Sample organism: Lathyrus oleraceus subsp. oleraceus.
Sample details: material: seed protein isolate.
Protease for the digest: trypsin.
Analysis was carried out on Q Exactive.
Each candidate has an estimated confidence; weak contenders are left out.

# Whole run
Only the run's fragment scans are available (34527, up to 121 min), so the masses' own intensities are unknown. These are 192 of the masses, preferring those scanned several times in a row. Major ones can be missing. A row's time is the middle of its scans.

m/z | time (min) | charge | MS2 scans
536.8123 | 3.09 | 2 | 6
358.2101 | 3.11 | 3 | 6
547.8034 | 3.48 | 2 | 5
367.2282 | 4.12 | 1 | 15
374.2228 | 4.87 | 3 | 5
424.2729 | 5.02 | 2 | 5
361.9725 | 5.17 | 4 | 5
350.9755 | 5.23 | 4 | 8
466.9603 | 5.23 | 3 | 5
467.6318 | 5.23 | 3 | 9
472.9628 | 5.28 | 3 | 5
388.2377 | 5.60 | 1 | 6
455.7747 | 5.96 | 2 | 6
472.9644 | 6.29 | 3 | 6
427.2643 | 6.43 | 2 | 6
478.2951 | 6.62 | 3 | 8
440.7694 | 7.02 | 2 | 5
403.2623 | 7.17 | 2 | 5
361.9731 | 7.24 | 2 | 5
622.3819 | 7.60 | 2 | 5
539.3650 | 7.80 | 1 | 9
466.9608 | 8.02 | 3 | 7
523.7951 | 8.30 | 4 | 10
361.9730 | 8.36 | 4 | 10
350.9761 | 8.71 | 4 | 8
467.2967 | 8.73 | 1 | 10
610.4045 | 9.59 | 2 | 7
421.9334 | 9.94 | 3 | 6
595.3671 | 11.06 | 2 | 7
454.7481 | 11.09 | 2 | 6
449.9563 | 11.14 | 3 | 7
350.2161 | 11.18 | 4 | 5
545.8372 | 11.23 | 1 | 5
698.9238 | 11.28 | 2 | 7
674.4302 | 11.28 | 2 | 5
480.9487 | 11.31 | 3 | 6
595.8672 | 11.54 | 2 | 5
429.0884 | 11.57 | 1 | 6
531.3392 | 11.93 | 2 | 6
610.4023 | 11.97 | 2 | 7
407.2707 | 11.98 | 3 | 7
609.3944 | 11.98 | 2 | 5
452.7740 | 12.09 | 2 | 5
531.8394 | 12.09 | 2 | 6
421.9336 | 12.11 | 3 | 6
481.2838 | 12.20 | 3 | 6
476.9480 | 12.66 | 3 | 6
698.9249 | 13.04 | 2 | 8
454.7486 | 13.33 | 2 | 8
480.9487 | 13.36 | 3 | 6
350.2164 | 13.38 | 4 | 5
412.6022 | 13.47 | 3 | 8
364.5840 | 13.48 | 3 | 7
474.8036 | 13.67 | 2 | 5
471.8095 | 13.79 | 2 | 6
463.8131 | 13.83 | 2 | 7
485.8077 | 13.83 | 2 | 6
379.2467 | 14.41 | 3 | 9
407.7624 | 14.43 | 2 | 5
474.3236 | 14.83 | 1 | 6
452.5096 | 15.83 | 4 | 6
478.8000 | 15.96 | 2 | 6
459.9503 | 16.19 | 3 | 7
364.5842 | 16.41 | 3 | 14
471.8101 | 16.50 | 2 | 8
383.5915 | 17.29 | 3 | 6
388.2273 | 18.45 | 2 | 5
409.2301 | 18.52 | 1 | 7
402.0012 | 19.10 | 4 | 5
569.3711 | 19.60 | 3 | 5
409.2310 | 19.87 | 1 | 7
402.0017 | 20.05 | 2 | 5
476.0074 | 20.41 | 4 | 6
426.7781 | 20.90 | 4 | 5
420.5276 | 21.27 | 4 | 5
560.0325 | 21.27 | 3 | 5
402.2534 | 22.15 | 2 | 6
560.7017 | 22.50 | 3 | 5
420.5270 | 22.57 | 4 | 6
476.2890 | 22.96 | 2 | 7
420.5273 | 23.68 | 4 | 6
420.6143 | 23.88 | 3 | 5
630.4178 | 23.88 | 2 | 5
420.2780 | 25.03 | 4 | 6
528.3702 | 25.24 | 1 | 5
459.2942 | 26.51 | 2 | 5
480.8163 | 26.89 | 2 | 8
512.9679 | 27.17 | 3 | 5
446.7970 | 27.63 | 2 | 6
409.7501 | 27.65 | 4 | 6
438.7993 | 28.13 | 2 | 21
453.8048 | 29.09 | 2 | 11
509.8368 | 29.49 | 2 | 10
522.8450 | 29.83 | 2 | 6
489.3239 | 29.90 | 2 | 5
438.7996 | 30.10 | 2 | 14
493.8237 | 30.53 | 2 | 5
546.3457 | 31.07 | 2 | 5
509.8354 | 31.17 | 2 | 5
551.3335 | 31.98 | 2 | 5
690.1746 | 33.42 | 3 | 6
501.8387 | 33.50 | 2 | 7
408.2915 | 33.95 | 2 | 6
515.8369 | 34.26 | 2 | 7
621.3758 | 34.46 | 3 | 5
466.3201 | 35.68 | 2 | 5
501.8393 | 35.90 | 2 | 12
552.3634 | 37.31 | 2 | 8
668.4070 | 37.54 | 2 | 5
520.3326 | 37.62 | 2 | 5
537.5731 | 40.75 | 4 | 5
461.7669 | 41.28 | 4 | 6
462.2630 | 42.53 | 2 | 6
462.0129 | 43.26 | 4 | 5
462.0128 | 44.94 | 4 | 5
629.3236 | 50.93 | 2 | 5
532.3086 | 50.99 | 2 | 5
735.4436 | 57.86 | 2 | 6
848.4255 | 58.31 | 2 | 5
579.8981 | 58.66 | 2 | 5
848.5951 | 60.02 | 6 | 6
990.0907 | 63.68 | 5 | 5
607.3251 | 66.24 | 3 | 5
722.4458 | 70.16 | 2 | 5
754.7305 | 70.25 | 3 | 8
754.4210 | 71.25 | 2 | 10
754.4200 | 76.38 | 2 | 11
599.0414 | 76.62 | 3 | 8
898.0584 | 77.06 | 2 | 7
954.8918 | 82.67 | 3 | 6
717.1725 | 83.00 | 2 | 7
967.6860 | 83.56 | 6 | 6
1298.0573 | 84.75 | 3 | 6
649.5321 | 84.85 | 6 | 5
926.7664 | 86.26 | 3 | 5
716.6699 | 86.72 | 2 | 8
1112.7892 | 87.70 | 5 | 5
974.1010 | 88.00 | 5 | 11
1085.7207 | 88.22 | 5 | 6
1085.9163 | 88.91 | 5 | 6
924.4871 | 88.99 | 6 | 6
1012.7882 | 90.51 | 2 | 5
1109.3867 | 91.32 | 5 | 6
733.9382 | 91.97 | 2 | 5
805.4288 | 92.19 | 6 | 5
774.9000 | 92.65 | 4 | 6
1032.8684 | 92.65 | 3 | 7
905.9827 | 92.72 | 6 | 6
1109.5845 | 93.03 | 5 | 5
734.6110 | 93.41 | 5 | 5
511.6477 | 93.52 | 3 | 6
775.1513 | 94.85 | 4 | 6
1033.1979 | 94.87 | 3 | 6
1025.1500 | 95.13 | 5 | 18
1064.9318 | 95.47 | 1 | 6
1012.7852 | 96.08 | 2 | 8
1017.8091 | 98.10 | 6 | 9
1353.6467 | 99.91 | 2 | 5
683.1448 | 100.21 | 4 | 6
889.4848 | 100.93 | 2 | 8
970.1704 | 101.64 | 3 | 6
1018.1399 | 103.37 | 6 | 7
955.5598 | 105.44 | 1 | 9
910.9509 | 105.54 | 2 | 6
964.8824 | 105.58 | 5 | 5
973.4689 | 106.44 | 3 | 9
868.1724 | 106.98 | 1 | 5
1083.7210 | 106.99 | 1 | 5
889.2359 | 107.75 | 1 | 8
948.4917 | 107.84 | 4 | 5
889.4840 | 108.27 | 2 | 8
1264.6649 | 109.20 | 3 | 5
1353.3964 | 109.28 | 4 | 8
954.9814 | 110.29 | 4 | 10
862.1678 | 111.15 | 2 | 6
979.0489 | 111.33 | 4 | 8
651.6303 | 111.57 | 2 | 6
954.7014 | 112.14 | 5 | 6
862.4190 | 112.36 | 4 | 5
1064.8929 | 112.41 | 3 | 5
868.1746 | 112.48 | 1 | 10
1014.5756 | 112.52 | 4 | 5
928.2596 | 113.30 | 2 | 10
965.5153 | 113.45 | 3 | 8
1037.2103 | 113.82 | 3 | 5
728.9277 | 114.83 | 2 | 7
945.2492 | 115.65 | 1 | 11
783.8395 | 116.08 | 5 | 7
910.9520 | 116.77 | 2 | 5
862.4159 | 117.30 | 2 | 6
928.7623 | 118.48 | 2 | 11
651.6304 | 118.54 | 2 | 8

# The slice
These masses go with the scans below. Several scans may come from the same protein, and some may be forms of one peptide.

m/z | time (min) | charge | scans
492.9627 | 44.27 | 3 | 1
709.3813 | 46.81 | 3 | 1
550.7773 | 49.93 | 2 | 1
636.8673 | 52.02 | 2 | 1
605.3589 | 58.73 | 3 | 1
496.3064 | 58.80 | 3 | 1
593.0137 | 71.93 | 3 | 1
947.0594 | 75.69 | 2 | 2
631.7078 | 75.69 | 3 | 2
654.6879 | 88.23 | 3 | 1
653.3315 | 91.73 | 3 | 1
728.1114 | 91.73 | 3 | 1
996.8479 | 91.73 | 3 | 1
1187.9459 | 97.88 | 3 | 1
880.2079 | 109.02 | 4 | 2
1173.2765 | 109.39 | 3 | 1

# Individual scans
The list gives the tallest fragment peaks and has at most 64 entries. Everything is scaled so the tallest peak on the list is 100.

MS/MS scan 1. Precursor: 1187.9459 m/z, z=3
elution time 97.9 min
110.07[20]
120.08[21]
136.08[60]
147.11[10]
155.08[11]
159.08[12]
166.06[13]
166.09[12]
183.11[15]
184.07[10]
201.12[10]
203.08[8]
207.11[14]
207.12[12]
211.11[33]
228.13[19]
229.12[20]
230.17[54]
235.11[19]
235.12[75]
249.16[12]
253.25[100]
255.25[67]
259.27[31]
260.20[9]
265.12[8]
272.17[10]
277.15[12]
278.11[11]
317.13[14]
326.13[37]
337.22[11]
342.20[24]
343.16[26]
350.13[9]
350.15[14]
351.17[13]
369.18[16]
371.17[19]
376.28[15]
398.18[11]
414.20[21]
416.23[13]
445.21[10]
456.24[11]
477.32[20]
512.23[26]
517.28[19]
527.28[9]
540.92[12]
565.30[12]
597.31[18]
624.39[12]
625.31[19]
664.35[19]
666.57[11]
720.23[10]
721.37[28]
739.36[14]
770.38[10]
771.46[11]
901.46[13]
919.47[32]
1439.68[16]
Peak annotations: y(1) +K(tmt) at 376.28 | y(2) +T at 477.32 | y(3) +F at 624.39 | y(4) +F at 771.46 | b(2) +(tmt)-GE at 416.23 | b(3) +T at 517.28 | b(4) +F at 664.35 | b(5) +G at 721.37 | b(7) +PT at 919.47 | b(7)-H2O at 901.46 | internal VGA at 228.13 | Imm-F at 120.08 | Imm-Y at 136.08 | cleaved tag at 230.17
Proposed sequence: (tmt)-GETFGPTYTTGDIVGAGINYAAQEFFFTK(tmt) with an M+1 precursor
Probability correct: 85%
Source protein: Ran-binding protein M homolog (KIW84_076179, A0A9D4VXE1)

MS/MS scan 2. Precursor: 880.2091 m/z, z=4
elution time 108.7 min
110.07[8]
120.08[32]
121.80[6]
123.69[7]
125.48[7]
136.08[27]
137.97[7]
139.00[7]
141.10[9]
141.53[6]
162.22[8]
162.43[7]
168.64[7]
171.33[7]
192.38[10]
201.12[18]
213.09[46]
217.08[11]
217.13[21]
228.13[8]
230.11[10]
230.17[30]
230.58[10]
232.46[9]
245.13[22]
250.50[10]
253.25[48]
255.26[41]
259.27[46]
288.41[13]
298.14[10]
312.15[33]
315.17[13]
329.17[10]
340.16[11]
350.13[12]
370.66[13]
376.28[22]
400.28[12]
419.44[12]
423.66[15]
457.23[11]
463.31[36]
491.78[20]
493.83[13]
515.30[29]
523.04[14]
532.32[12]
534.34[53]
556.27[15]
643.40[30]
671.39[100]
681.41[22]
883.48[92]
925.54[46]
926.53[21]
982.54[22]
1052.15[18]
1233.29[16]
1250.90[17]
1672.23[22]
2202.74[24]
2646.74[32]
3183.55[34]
Peak annotations: y(1) +K[+229.1629] at 376.28 | y(2) +S at 463.31 | y(3) +A at 534.34 | y(4) +F at 681.41 | y(6) +PF at 925.54 | b(2) +[+229.1629]-GL at 400.28 | b(3) +N[+0.9840] at 515.30 | b(5) +GV at 671.39 | b(7) +PD at 883.48 | b(8) +V at 982.54 | a(5) at 643.40 | internal VPD at 312.15 | internal VQS at 315.17 | Imm-F at 120.08 | Imm-Y at 136.08 | cleaved tag at 230.17
Proposed sequence: [+229.1629]-GLN[+0.9840]GVPDVVEC[+45.9877]SYVQSNIISELPFFASK[+229.1629]
Probability correct: 90%
Source protein: Malate dehydrogenase (KIW84_044187, A0A9D5AQ33)

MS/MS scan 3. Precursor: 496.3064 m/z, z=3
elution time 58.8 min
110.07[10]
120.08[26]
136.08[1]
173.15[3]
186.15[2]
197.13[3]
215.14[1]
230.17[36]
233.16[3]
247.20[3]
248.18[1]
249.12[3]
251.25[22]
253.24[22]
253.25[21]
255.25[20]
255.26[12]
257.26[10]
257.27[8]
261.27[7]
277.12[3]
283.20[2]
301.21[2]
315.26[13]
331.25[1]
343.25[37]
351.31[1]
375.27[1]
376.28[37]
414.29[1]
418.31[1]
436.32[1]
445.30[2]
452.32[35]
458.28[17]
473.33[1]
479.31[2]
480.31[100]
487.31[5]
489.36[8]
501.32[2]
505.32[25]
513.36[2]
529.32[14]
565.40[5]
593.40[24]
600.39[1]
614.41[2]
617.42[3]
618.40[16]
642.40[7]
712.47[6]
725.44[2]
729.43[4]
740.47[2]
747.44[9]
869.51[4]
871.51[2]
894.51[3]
Peak annotations: y(1) +K(tmt) at 376.28 | y(2) +E at 505.32 | y(3) +L at 618.40 | y(4) +E at 747.44 | y(5) +F at 894.51 | b(1) +(tmt)-L at 343.25 | b(2) +H at 480.31 | b(3) +L at 593.40 | b(4) +F at 740.47 | b(5) +E at 869.51 | y(2)-H2O at 487.31 | y(3)-H2O at 600.39 | y(4)-H2O at 729.43 | a(1) at 315.26 | a(2) at 452.32 | a(3) at 565.40 | a(4) at 712.47 | internal FE-CO at 249.12 | internal FE at 277.12 | Imm-H at 110.07 | Imm-F at 120.08 | cleaved tag at 230.17
Proposed sequence: (tmt)-LHLFELEK(tmt)
Probability correct: 99%
Source protein: Metal-dependent protein hydrolase (KIW84_076570, A0A9D4VWV7)

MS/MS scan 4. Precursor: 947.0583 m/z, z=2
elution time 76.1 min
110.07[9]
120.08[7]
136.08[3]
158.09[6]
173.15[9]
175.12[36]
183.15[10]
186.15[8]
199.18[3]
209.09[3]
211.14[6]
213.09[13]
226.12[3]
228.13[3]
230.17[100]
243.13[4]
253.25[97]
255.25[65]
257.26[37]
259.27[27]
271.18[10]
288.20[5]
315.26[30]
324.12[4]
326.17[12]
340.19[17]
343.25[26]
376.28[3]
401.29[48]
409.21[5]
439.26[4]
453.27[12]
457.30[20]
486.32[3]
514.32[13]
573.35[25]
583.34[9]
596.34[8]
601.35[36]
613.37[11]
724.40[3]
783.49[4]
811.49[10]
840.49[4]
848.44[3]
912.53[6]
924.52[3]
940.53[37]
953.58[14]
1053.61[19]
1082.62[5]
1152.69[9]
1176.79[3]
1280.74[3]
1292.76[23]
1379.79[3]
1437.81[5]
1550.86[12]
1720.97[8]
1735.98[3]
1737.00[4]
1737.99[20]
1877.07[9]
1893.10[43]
Peak annotations: y(1) +R at 175.12 | y(2) +L at 288.20 | y(3) +I at 401.29 | y(5) +PD at 613.37 | y(7) +VQ at 840.49 | y(8) +L at 953.58 | y(9) +E at 1082.62 | y(11) +PI at 1292.76 | y(12) +S at 1379.79 | y(14) +NG at 1550.86 | b(1) +(tmt)-I at 343.25 | b(2) +N at 457.30 | b(3) +G at 514.32 | b(4) +S at 601.35 | b(6) +PI at 811.49 | b(7) +E at 940.53 | b(8) +L at 1053.61 | b(9) +V at 1152.69 | b(10) +Q at 1280.74 | y(1)-NH3 at 158.09 | y(2)-NH3 at 271.18 | y(5)-NH3 at 596.34 | y(6)-NH3 at 724.40 | b(4)-H2O at 583.34 | a(1) at 315.26 | a(3) at 486.32 | a(4) at 573.35 | a(6) at 783.49 | a(7) at 912.53 | parent at 1893.10 | internal PI-CO at 183.15 | internal PI at 211.14 | internal PD at 213.09 | internal QP at 226.12 | internal VQ at 228.13 | internal IE at 243.13 | internal PDI at 326.17 | internal PIE at 340.19 | internal PDIL at 439.26 | internal PIEL at 453.27 | cleaved tag at 230.17
Proposed sequence: (tmt)-INGSPIELVQPDILR
Probability correct: 99%
Source protein: 40S ribosomal protein S16 (KIW84_070199, A0A9D4VFD8)

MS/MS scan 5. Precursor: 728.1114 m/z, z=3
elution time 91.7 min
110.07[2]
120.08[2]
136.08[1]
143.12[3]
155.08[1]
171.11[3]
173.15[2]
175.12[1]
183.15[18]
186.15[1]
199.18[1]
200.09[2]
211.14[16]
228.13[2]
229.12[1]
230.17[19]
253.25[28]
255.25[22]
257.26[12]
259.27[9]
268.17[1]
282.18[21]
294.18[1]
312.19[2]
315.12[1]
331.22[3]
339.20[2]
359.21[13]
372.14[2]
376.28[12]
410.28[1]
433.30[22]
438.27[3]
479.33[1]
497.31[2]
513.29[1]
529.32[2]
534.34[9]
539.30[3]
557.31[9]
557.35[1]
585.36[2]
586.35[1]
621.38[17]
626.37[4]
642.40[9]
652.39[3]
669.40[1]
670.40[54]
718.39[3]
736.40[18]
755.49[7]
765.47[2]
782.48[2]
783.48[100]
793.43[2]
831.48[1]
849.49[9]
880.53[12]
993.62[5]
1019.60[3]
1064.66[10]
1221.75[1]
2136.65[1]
Peak annotations: y(1) +K(tmt) at 376.28 | y(2) +G at 433.30 | y(3) +T at 534.34 | y(4) +S at 621.38 | y(5) +D at 736.40 | y(6) +L at 849.49 | y(8) +GL at 1019.60 | b(1) +(tmt)-E at 359.21 | b(3) +PT at 557.31 | b(4) +L at 670.40 | b(5) +I at 783.48 | b(6) +P at 880.53 | b(7) +I at 993.62 | b(8) +A at 1064.66 | y(5)-H2O at 718.39 | y(6)-H2O at 831.48 | y(10)-H2O^2 at 586.35 | b(3)-H2O at 539.30 | b(4)-H2O at 652.39 | b(5)-H2O at 765.47 | a(1) at 331.22 | a(3) at 529.32 | a(4) at 642.40 | a(5) at 755.49 | internal AV-CO at 143.12 | internal AV at 171.11 | internal IP-CO at 183.15 | internal IP at 211.14 | internal AVG at 228.13 | internal LD at 229.12 | internal PIA at 282.18 | internal PTL-H2O at 294.18 | internal PTL at 312.19 | internal PIAVG at 438.27 | cleaved tag at 230.17
Proposed sequence: (tmt)-EPTLIPIAVGLLDSTGK(tmt)
Probability correct: 99%
Source protein: Puromycin-sensitive aminopeptidase (KIW84_070865, A0A9D4ZV57)

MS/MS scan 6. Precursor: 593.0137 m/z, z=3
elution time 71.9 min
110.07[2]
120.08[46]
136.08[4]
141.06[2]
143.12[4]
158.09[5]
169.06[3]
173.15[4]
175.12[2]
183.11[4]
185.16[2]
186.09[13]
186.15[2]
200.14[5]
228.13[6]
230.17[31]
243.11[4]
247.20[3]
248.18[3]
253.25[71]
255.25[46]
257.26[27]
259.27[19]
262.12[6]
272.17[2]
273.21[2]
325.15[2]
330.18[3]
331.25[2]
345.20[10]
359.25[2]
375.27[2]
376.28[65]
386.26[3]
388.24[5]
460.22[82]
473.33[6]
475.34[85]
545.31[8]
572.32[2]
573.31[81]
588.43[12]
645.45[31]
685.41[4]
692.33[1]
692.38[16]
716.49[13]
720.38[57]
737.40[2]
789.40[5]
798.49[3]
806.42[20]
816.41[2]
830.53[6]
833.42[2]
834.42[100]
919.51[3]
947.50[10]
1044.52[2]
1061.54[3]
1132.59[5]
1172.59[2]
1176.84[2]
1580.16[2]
Peak annotations: y(1) +K(tmt) at 376.28 | y(2) +V at 475.34 | y(3) +I at 588.43 | y(4) +G at 645.45 | y(5) +A at 716.49 | y(6) +N at 830.53 | b(1) +(tmt)-D at 345.20 | b(2) +D at 460.22 | b(3) +L at 573.31 | b(4) +F at 720.38 | b(5) +N at 834.42 | b(6) +I at 947.50 | b(7) +N at 1061.54 | b(8) +A at 1132.59 | y(1)-NH3 at 359.25 | b(5)-H2O at 816.41 | b(7)-NH3 at 1044.52 | b(9)-NH3 at 1172.59 | a(3) at 545.31 | a(4) at 692.38 | a(5) at 806.42 | a(6) at 919.51 | internal NA-CO at 158.09 | internal NA at 186.09 | internal NI-CO at 200.14 | internal NI at 228.13 | internal NAG at 243.11 | internal FN at 262.12 | Imm-F at 120.08 | cleaved tag at 230.17
Proposed sequence: (tmt)-DDLFNINAGIVK(tmt)
Probability correct: 99%
Source protein: Malate dehydrogenase (KIW84_044187, A0A9D5AQ33)

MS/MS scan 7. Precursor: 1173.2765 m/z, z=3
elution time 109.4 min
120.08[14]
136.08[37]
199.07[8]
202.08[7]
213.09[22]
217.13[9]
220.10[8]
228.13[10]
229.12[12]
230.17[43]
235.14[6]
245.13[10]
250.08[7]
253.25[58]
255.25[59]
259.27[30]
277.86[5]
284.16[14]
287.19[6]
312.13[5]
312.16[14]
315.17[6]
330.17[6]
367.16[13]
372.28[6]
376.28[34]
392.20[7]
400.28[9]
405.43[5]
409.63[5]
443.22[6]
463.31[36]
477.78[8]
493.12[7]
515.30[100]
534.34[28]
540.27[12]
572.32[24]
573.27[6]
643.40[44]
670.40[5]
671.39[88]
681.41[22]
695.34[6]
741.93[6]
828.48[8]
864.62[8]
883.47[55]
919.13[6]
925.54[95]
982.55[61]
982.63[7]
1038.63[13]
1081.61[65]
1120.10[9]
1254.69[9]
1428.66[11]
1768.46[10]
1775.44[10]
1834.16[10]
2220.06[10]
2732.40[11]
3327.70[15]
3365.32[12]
Same neutral mass as scan 2, in a different charge state. Shared peaks include that scan's b(5), b(7), b(8), y(1), y(2), y(3), y(4) and y(6).
Peak annotations: y(1) +K[+229.1629] at 376.28 | y(2) +S at 463.31 | y(3) +A at 534.34 | y(4) +F at 681.41 | y(5) +F at 828.48 | y(6) +P at 925.54 | y(7) +L at 1038.63 | y(9) +SE at 1254.69 | b(1) +[+229.1629]-G at 287.19 | b(2) +L at 400.28 | b(3) +N[+0.9840] at 515.30 | b(4) +G at 572.32 | b(5) +V at 671.39 | b(7) +PD at 883.47 | b(8) +V at 982.55 | b(9) +V at 1081.61 | b(12)-H2O at 1428.66 | a(2) at 372.28 | a(5) at 643.40 | internal SN at 202.08 | internal PD at 213.09 | internal PF-CO at 217.13 | internal VQ at 228.13 | internal LN[+0.9840] at 229.12 | internal PF at 245.13 | internal VPD at 312.16 | internal VQS at 315.17 | internal ISE at 330.17 | internal PFF at 392.20 | internal QSNI at 443.22 | internal PDVVE at 540.27 | Imm-F at 120.08 | Imm-Y at 136.08 | cleaved tag at 230.17
Proposed sequence: [+229.1629]-GLN[+0.9840]GVPDVVEC[+45.9877]SYVQSNIISELPFFASK[+229.1629]
Probability correct: 90%
Source protein: Malate dehydrogenase (KIW84_044187, A0A9D5AQ33)

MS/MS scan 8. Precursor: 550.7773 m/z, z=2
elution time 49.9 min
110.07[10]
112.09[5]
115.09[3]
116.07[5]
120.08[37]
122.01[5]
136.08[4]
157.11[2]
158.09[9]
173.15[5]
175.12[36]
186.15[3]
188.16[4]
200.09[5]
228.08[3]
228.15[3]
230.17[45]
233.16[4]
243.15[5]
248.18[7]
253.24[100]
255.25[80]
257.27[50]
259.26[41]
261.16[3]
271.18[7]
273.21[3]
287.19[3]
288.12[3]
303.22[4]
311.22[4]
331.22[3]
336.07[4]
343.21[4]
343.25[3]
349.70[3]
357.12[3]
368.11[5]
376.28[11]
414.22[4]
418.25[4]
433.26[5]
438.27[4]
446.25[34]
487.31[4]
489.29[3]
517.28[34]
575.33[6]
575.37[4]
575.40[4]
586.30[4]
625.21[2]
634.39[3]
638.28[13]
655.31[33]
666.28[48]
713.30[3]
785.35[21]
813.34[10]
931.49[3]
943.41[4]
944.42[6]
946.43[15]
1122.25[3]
Peak annotations: y(1) +R at 175.12 | y(5) at 655.31 | b(1) +[+229.1629]-T at 331.22 | b(2) +D at 446.25 | b(3) +A at 517.28 | b(4) +C[+45.9877] at 666.28 | b(5) +F at 813.34 | y(1)-H2O at 157.11 | y(1)-NH3 at 158.09 | y(2)-NH3 at 271.18 | y(5)-NH3 at 638.28 | a(1) at 303.22 | a(2) at 418.25 | a(3) at 489.29 | a(5) at 785.35 | internal DAC[+45.9877] at 336.07 | internal AC[+45.9877]F at 368.11 | Imm-R-NH3 at 112.09 | Imm-F at 120.08 | cleaved tag at 230.17
Proposed sequence: [+229.1629]-TDAC[+45.9877]FIR
Probability correct: 90%
Source protein: 26S proteasome regulatory subunit 7 (KIW84_045619, A0A9D4XKM9)

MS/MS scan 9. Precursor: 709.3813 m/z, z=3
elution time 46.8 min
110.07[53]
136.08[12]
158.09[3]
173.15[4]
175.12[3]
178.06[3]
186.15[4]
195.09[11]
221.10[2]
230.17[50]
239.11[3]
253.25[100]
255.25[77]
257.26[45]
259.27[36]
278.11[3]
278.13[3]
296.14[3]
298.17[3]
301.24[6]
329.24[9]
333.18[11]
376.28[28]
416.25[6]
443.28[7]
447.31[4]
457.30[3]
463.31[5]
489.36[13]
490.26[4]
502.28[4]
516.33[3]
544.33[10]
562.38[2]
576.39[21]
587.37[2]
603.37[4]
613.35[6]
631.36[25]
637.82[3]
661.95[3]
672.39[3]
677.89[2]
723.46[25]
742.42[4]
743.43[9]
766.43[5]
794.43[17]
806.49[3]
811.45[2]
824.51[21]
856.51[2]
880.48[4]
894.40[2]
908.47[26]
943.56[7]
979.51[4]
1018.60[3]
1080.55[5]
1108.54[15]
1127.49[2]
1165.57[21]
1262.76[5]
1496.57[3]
Peak annotations: y(1) +K(tmt) at 376.28 | y(2) +L at 489.36 | y(3) +S at 576.39 | y(4) +F at 723.46 | y(5) +T at 824.51 | y(7) +GH at 1018.60 | b(1) +(tmt)-V at 329.24 | b(2) +N at 443.28 | b(3) +T at 544.33 | b(4) +S at 631.36 | b(5) +Y at 794.43 | b(6) +N at 908.47 | b(7) +A at 979.51 | b(8) +E at 1108.54 | b(9) +G at 1165.57 | y(5)-H2O at 806.49 | y(6)-H2O at 943.56 | b(4)-H2O at 613.35 | a(1) at 301.24 | a(3) at 516.33 | a(4) at 603.37 | a(5) at 766.43 | a(6) at 880.48 | a(8) at 1080.55 | internal GH at 195.09 | internal HT-H2O at 221.10 | internal HT at 239.11 | internal YN at 278.11 | internal GHT-H2O at 278.13 | internal GHT at 296.14 | Imm-H at 110.07 | Imm-Y at 136.08 | cleaved tag at 230.17
Proposed sequence: (tmt)-VNTSYNAEGHTFSLK(tmt)
Probability correct: 99%
Source protein: Puromycin-sensitive aminopeptidase (KIW84_070865, A0A9D4ZV57)

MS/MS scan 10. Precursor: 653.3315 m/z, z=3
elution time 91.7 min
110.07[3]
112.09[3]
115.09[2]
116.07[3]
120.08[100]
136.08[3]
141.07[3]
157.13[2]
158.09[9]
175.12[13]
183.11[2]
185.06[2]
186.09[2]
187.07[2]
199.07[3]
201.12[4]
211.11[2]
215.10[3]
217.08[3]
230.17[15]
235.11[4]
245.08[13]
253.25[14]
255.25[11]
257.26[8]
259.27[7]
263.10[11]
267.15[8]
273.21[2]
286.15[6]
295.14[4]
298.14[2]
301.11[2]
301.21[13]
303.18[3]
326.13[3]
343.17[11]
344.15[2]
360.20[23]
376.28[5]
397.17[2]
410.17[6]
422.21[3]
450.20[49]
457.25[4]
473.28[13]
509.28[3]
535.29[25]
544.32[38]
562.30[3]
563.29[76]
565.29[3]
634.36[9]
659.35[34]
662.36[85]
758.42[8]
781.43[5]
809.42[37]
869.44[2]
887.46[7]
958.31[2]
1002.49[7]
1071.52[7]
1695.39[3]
Peak annotations: y(1) +R at 175.12 | y(3) +GA at 303.18 | y(4) +G at 360.20 | y(5) +I at 473.28 | y(6) +A at 544.32 | y(7) +D at 659.35 | y(8) +V at 758.42 | y(9) +E at 887.46 | y(10) +D at 1002.49 | b(1) +[+229.1629]-A at 301.21 | b(2) +C[+45.9877] at 450.20 | b(3) +I at 563.29 | b(4) +V at 662.36 | b(5) +F at 809.42 | b(7) +FD at 1071.52 | y(1)-NH3 at 158.09 | y(3)-NH3 at 286.15 | y(4)-NH3 at 343.17 | y(9)-H2O at 869.44 | a(1) at 273.21 | a(2) at 422.21 | a(3) at 535.29 | a(4) at 634.36 | a(5) at 781.43 | internal GGA at 186.09 | internal DA at 187.07 | internal VD at 215.10 | internal DE-CO at 217.08 | internal FD-CO at 235.11 | internal DE at 245.08 | internal FD at 263.10 | internal FF-CO at 267.15 | internal FF at 295.14 | internal DEV-H2O at 326.13 | internal DEV at 344.15 | internal FFD at 410.17 | Imm-R-NH3 at 112.09 | Imm-F at 120.08 | cleaved tag at 230.17
Proposed sequence: [+229.1629]-AC[+45.9877]IVFFDEVDAIGGAR
Probability correct: 90%
Source protein: 26S proteasome regulatory subunit 7 (KIW84_045619, A0A9D4XKM9)

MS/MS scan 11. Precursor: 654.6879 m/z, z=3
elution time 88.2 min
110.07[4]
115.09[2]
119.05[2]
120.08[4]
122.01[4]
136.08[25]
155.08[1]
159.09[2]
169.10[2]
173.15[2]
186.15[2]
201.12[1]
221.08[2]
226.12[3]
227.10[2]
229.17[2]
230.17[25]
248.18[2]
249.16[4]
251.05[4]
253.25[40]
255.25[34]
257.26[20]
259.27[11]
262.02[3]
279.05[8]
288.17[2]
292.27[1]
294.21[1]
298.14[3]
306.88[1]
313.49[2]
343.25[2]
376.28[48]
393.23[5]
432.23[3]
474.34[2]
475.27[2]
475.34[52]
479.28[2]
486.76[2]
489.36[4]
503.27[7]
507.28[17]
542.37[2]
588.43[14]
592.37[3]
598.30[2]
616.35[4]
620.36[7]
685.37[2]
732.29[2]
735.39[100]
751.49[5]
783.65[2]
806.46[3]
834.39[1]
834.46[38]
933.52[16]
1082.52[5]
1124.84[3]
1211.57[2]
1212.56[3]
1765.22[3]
Peak annotations: y(1) +K[+229.1629] at 376.28 | y(2) +V at 475.34 | y(3) +I at 588.43 | y(4) +Y at 751.49 | b(1) +[+229.1629]-Y at 393.23 | b(2) +N at 507.28 | b(3) +I at 620.36 | b(4) +D at 735.39 | b(5) +V at 834.46 | b(6) +V at 933.52 | b(7) +C[+45.9877] at 1082.52 | b(8) +E at 1211.57 | a(2) at 479.28 | a(3) at 592.37 | a(5) at 806.46 | internal C[+45.9877]E-CO at 251.05 | internal C[+45.9877]E at 279.05 | Imm-Y at 136.08 | cleaved tag at 230.17
Proposed sequence: [+229.1629]-YNIDVVC[+45.9877]EYIVK[+229.1629]
Probability correct: 90%
Source protein: protein-synthesizing GTPase (KIW84_010180, A0A9D4YLI5)

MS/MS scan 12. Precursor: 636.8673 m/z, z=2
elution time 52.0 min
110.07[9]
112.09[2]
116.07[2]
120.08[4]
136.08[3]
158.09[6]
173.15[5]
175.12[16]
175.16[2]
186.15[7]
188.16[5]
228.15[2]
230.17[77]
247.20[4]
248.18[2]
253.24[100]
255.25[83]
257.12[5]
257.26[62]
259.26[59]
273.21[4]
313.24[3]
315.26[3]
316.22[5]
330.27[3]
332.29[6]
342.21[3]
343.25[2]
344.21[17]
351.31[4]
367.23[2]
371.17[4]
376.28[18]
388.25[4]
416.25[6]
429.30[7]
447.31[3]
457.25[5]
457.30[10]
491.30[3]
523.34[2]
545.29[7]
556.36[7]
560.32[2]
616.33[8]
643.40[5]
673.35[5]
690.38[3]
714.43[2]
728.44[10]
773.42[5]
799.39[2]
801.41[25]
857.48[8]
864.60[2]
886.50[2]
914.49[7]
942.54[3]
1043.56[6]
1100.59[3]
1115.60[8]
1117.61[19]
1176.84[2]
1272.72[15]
Peak annotations: y(1) +R at 175.12 | y(7) at 728.44 | y(8) +E at 857.48 | b(1) +(tmt)-W at 416.25 | b(2) +E at 545.29 | b(3) +A at 616.33 | b(4) +G at 673.35 | b(5) +Q at 801.41 | b(6) +I at 914.49 | y(1)-NH3 at 158.09 | y(3)-NH3 at 342.21 | y(4)-NH3^2 at 228.15 | a(1) at 388.25 | a(5) at 773.42 | a(6) at 886.50 | parent at 1272.72 | Imm-R-NH3 at 112.09 | cleaved tag at 230.17
Proposed sequence: (tmt)-WEAGQILAR
Probability correct: 90%
Source protein: Puromycin-sensitive aminopeptidase (KIW84_070865, A0A9D4ZV57)

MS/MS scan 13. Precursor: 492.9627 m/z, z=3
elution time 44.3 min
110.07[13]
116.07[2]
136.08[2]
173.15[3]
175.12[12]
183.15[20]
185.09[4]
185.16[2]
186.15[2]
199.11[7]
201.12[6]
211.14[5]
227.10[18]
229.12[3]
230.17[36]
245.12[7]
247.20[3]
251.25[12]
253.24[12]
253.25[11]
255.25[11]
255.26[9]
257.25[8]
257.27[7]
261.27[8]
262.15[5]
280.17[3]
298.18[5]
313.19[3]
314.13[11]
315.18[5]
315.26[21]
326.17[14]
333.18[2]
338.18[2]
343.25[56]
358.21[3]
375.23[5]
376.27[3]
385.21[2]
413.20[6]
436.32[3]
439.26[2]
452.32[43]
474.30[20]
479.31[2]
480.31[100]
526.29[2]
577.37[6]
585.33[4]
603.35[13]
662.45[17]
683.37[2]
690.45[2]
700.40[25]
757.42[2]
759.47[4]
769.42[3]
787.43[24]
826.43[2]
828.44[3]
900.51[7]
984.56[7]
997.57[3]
Peak annotations: y(1) +R at 175.12 | y(2) +S at 262.15 | y(3) +I at 375.23 | y(4) +V at 474.30 | y(5) +E at 603.35 | y(6) +P at 700.40 | y(7) +S at 787.43 | y(8) +L at 900.51 | y(9) +P at 997.57 | b(1) +(tmt)-L at 343.25 | b(2) +H at 480.31 | b(3) +P at 577.37 | b(4) +L at 690.45 | y(2)-NH3 at 245.12 | y(3)-NH3 at 358.21 | y(5)-H2O at 585.33 | y(6)-NH3 at 683.37 | y(7)-H2O at 769.42 | b(5)-H2O at 759.47 | a(1) at 315.26 | a(2) at 452.32 | a(4) at 662.45 | internal PL-CO at 183.15 | internal SP at 185.09 | internal PE-CO at 199.11 | internal LS at 201.12 | internal PL at 211.14 | internal PE at 227.10 | internal EV at 229.12 | internal PLS-H2O at 280.17 | internal PLS at 298.18 | internal SPE at 314.13 | internal PEV at 326.17 | internal SPEV at 413.20 | internal PEVI at 439.26 | internal PEVIS at 526.29 | Imm-H at 110.07 | cleaved tag at 230.17
Proposed sequence: (tmt)-LHPLSPEVISR
Probability correct: 99%
Source protein: protein-synthesizing GTPase (KIW84_010180, A0A9D4YLI5)

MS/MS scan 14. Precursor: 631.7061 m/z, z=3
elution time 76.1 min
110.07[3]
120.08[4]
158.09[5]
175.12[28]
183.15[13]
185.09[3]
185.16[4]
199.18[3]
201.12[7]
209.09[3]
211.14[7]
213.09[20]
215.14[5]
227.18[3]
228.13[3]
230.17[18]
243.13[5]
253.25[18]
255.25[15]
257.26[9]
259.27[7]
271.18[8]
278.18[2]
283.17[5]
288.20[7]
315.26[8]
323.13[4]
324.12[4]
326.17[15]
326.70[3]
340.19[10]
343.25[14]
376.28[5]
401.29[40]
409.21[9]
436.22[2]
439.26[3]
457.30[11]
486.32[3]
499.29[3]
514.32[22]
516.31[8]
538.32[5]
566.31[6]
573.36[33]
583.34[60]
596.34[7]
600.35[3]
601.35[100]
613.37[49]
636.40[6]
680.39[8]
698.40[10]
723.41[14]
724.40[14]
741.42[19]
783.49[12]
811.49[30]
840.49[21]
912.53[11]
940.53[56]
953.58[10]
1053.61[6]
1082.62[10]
Same neutral mass as scan 4, at another charge and at about the same time. Shared peaks include that scan's b(8), y(1), y(2), y(3), y(5), y(7), y(8) and y(9).
Peak annotations: y(1) +R at 175.12 | y(2) +L at 288.20 | y(3) +I at 401.29 | y(4) +D at 516.31 | y(5) +P at 613.37 | y(6) +Q at 741.42 | y(7) +V at 840.49 | y(8) +L at 953.58 | y(9) +E at 1082.62 | b(1) +(tmt)-I at 343.25 | b(2) +N at 457.30 | b(3) +G at 514.32 | b(4) +S at 601.35 | b(5) +P at 698.40 | b(6) +I at 811.49 | b(7) +E at 940.53 | b(8) +L at 1053.61 | y(1)-NH3 at 158.09 | y(2)-NH3 at 271.18 | y(4)-NH3 at 499.29 | y(5)-NH3 at 596.34 | y(6)-H2O at 723.41 | y(6)-NH3 at 724.40 | b(4)-H2O at 583.34 | b(5)-H2O at 680.39 | a(1) at 315.26 | a(3) at 486.32 | a(4) at 573.36 | a(6) at 783.49 | a(7) at 912.53 | internal PI-CO at 183.15 | internal SP at 185.09 | internal IL-CO at 199.18 | internal PI at 211.14 | internal PD at 213.09 | internal IE-CO at 215.14 | internal IL at 227.18 | internal VQ at 228.13 | internal IE at 243.13 | internal PDI at 326.17 | internal PIE at 340.19 | internal PDIL at 439.26 | cleaved tag at 230.17
Proposed sequence: (tmt)-INGSPIELVQPDILR
Probability correct: 99%
Source protein: 40S ribosomal protein S16 (KIW84_070199, A0A9D4VFD8)

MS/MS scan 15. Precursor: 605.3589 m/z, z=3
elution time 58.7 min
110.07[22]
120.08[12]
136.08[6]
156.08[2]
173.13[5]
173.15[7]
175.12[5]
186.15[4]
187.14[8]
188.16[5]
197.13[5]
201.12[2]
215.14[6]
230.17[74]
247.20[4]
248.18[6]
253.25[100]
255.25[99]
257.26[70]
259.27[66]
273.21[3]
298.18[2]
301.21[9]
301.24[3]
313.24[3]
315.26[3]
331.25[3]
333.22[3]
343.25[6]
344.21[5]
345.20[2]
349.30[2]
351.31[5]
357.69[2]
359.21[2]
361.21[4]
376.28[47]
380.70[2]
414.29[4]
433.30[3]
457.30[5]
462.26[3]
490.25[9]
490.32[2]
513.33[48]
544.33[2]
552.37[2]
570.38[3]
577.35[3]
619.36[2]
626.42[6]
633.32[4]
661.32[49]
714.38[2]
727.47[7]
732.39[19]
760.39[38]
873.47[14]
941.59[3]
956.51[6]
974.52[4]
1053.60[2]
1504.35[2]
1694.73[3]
Peak annotations: y(1) +K(tmt) at 376.28 | y(2) +H at 513.33 | y(3) +L at 626.42 | y(4) +T at 727.47 | y(6) +TL at 941.59 | b(1) +(tmt)-M at 361.21 | b(2) +E at 490.25 | b(4) +NG at 661.32 | b(5) +V at 760.39 | b(6) +L at 873.47 | b(7) +T at 974.52 | b(7)-H2O at 956.51 | a(1) at 333.22 | a(2) at 462.26 | a(4) at 633.32 | a(5) at 732.39 | Imm-H at 110.07 | cleaved tag at 230.17
Proposed sequence: (tmt)-MENGVLTLTLHK(tmt)
Probability correct: 99%
Source protein: 22.7 kDa class IV heat shock protein (HSP22.7, P19244)

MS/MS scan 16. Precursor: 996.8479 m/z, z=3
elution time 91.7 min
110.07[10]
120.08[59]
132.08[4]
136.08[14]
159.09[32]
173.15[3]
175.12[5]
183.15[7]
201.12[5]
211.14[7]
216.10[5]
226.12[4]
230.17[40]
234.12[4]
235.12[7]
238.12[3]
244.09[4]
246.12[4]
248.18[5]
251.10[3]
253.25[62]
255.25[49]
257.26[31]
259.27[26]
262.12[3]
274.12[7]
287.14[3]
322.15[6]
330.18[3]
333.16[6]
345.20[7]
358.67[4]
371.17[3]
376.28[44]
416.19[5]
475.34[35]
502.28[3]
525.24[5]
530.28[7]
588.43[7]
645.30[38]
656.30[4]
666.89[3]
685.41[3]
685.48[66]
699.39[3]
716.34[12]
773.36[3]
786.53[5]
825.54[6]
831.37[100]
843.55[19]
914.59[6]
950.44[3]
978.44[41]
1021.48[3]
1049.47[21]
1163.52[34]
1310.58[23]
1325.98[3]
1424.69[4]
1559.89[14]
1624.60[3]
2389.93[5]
Peak annotations: y(1) +K(tmt) at 376.28 | y(2) +V at 475.34 | y(3) +I at 588.43 | y(4) +P at 685.48 | y(5) +T at 786.53 | y(6) +G at 843.55 | y(7) +A at 914.59 | b(1) +(tmt)-D at 345.20 | b(3) +AN at 530.28 | b(4) +D at 645.30 | b(5) +A at 716.34 | b(6) +D at 831.37 | b(7) +F at 978.44 | b(8) +A at 1049.47 | b(9) +N at 1163.52 | b(10) +F at 1310.58 | y(6)-H2O at 825.54 | a(3) at 502.28 | a(7) at 950.44 | a(8) at 1021.48 | internal PI-CO at 183.15 | internal LS at 201.12 | internal PI at 211.14 | internal SQ at 216.10 | internal NF-CO at 234.12 | internal SW-CO at 246.12 | internal YS at 251.10 | internal NF at 262.12 | internal SW at 274.12 | internal SQA at 287.14 | internal FAN at 333.16 | Imm-F at 120.08 | Imm-Y at 136.08 | Imm-W at 159.09 | cleaved tag at 230.17
Proposed sequence: (tmt)-DANDADFANFLSWYSQAGTPIVK(tmt)
Probability correct: 99%
Source protein: Puromycin-sensitive aminopeptidase (KIW84_070865, A0A9D4ZV57)

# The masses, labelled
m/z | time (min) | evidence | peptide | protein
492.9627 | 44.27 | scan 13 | (tmt)-LHPLSPEVISR | protein-synthesizing GTPase (A0A9D4YLI5)
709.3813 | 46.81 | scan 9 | (tmt)-VNTSYNAEGHTFSLK(tmt) | Puromycin-sensitive aminopeptidase (A0A9D4ZV57)
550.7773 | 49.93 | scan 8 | [+229.1629]-TDAC[+45.9877]FIR | 26S proteasome regulatory subunit 7 (A0A9D4XKM9)
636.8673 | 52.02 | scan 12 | (tmt)-WEAGQILAR | Puromycin-sensitive aminopeptidase (A0A9D4ZV57)
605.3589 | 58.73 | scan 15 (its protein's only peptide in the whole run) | (tmt)-MENGVLTLTLHK(tmt) | HSP22.7 (rests on one peptide)
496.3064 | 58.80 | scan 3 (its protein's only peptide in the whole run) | (tmt)-LHLFELEK(tmt) | Metal-dependent protein hydrolase (A0A9D4VWV7) (rests on one peptide)
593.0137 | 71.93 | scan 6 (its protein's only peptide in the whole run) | (tmt)-DDLFNINAGIVK(tmt) | Malate dehydrogenase (A0A9D5AQ33) (rests on one peptide)
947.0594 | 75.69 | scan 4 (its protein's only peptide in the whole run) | (tmt)-INGSPIELVQPDILR | 40S ribosomal protein S16 (A0A9D4VFD8) (rests on one peptide)
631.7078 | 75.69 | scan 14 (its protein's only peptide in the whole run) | (tmt)-INGSPIELVQPDILR | 40S ribosomal protein S16 (A0A9D4VFD8) (rests on one peptide)
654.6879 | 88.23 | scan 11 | [+229.1629]-YNIDVVC[+45.9877]EYIVK[+229.1629] | protein-synthesizing GTPase (A0A9D4YLI5)
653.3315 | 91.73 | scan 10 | [+229.1629]-AC[+45.9877]IVFFDEVDAIGGAR | 26S proteasome regulatory subunit 7 (A0A9D4XKM9)
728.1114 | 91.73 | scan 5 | (tmt)-EPTLIPIAVGLLDSTGK(tmt) | Puromycin-sensitive aminopeptidase (A0A9D4ZV57)
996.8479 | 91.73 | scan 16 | (tmt)-DANDADFANFLSWYSQAGTPIVK(tmt) | Puromycin-sensitive aminopeptidase (A0A9D4ZV57)
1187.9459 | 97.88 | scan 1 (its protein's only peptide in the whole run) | (tmt)-GETFGPTYTTGDIVGAGINYAAQEFFFTK(tmt) with an M+1 precursor | Ran-binding protein M homolog (A0A9D4VXE1) (rests on one peptide)
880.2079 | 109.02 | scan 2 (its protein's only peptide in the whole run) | [+229.1629]-GLN[+0.9840]GVPDVVEC[+45.9877]SYVQSNIISELPFFASK[+229.1629] | Malate dehydrogenase (A0A9D5AQ33) (rests on one peptide)
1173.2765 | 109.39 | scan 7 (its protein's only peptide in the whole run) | [+229.1629]-GLN[+0.9840]GVPDVVEC[+45.9877]SYVQSNIISELPFFASK[+229.1629] | Malate dehydrogenase (A0A9D5AQ33) (rests on one peptide)

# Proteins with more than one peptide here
- Scans 2, 6 and 7: 2 peptides of Malate dehydrogenase (KIW84_044187, A0A9D5AQ33). These scans cover residues 153-164 and 307-334 of its 379 residues.
- Scans 5, 9, 12 and 16: 4 peptides of Puromycin-sensitive aminopeptidase (KIW84_070865, A0A9D4ZV57). These scans cover residues 524-561, 576-592 and 675-683 of its 981 residues.
- Scans 8 and 10: 2 peptides of 26S proteasome regulatory subunit 7 (KIW84_045619, A0A9D4XKM9). These scans cover residues 226-232 and 262-277 of its 426 residues.
- Scans 11 and 13: 2 peptides of protein-synthesizing GTPase (KIW84_010180, A0A9D4YLI5). These scans cover residues 123-133 and 326-337 of its 570 residues.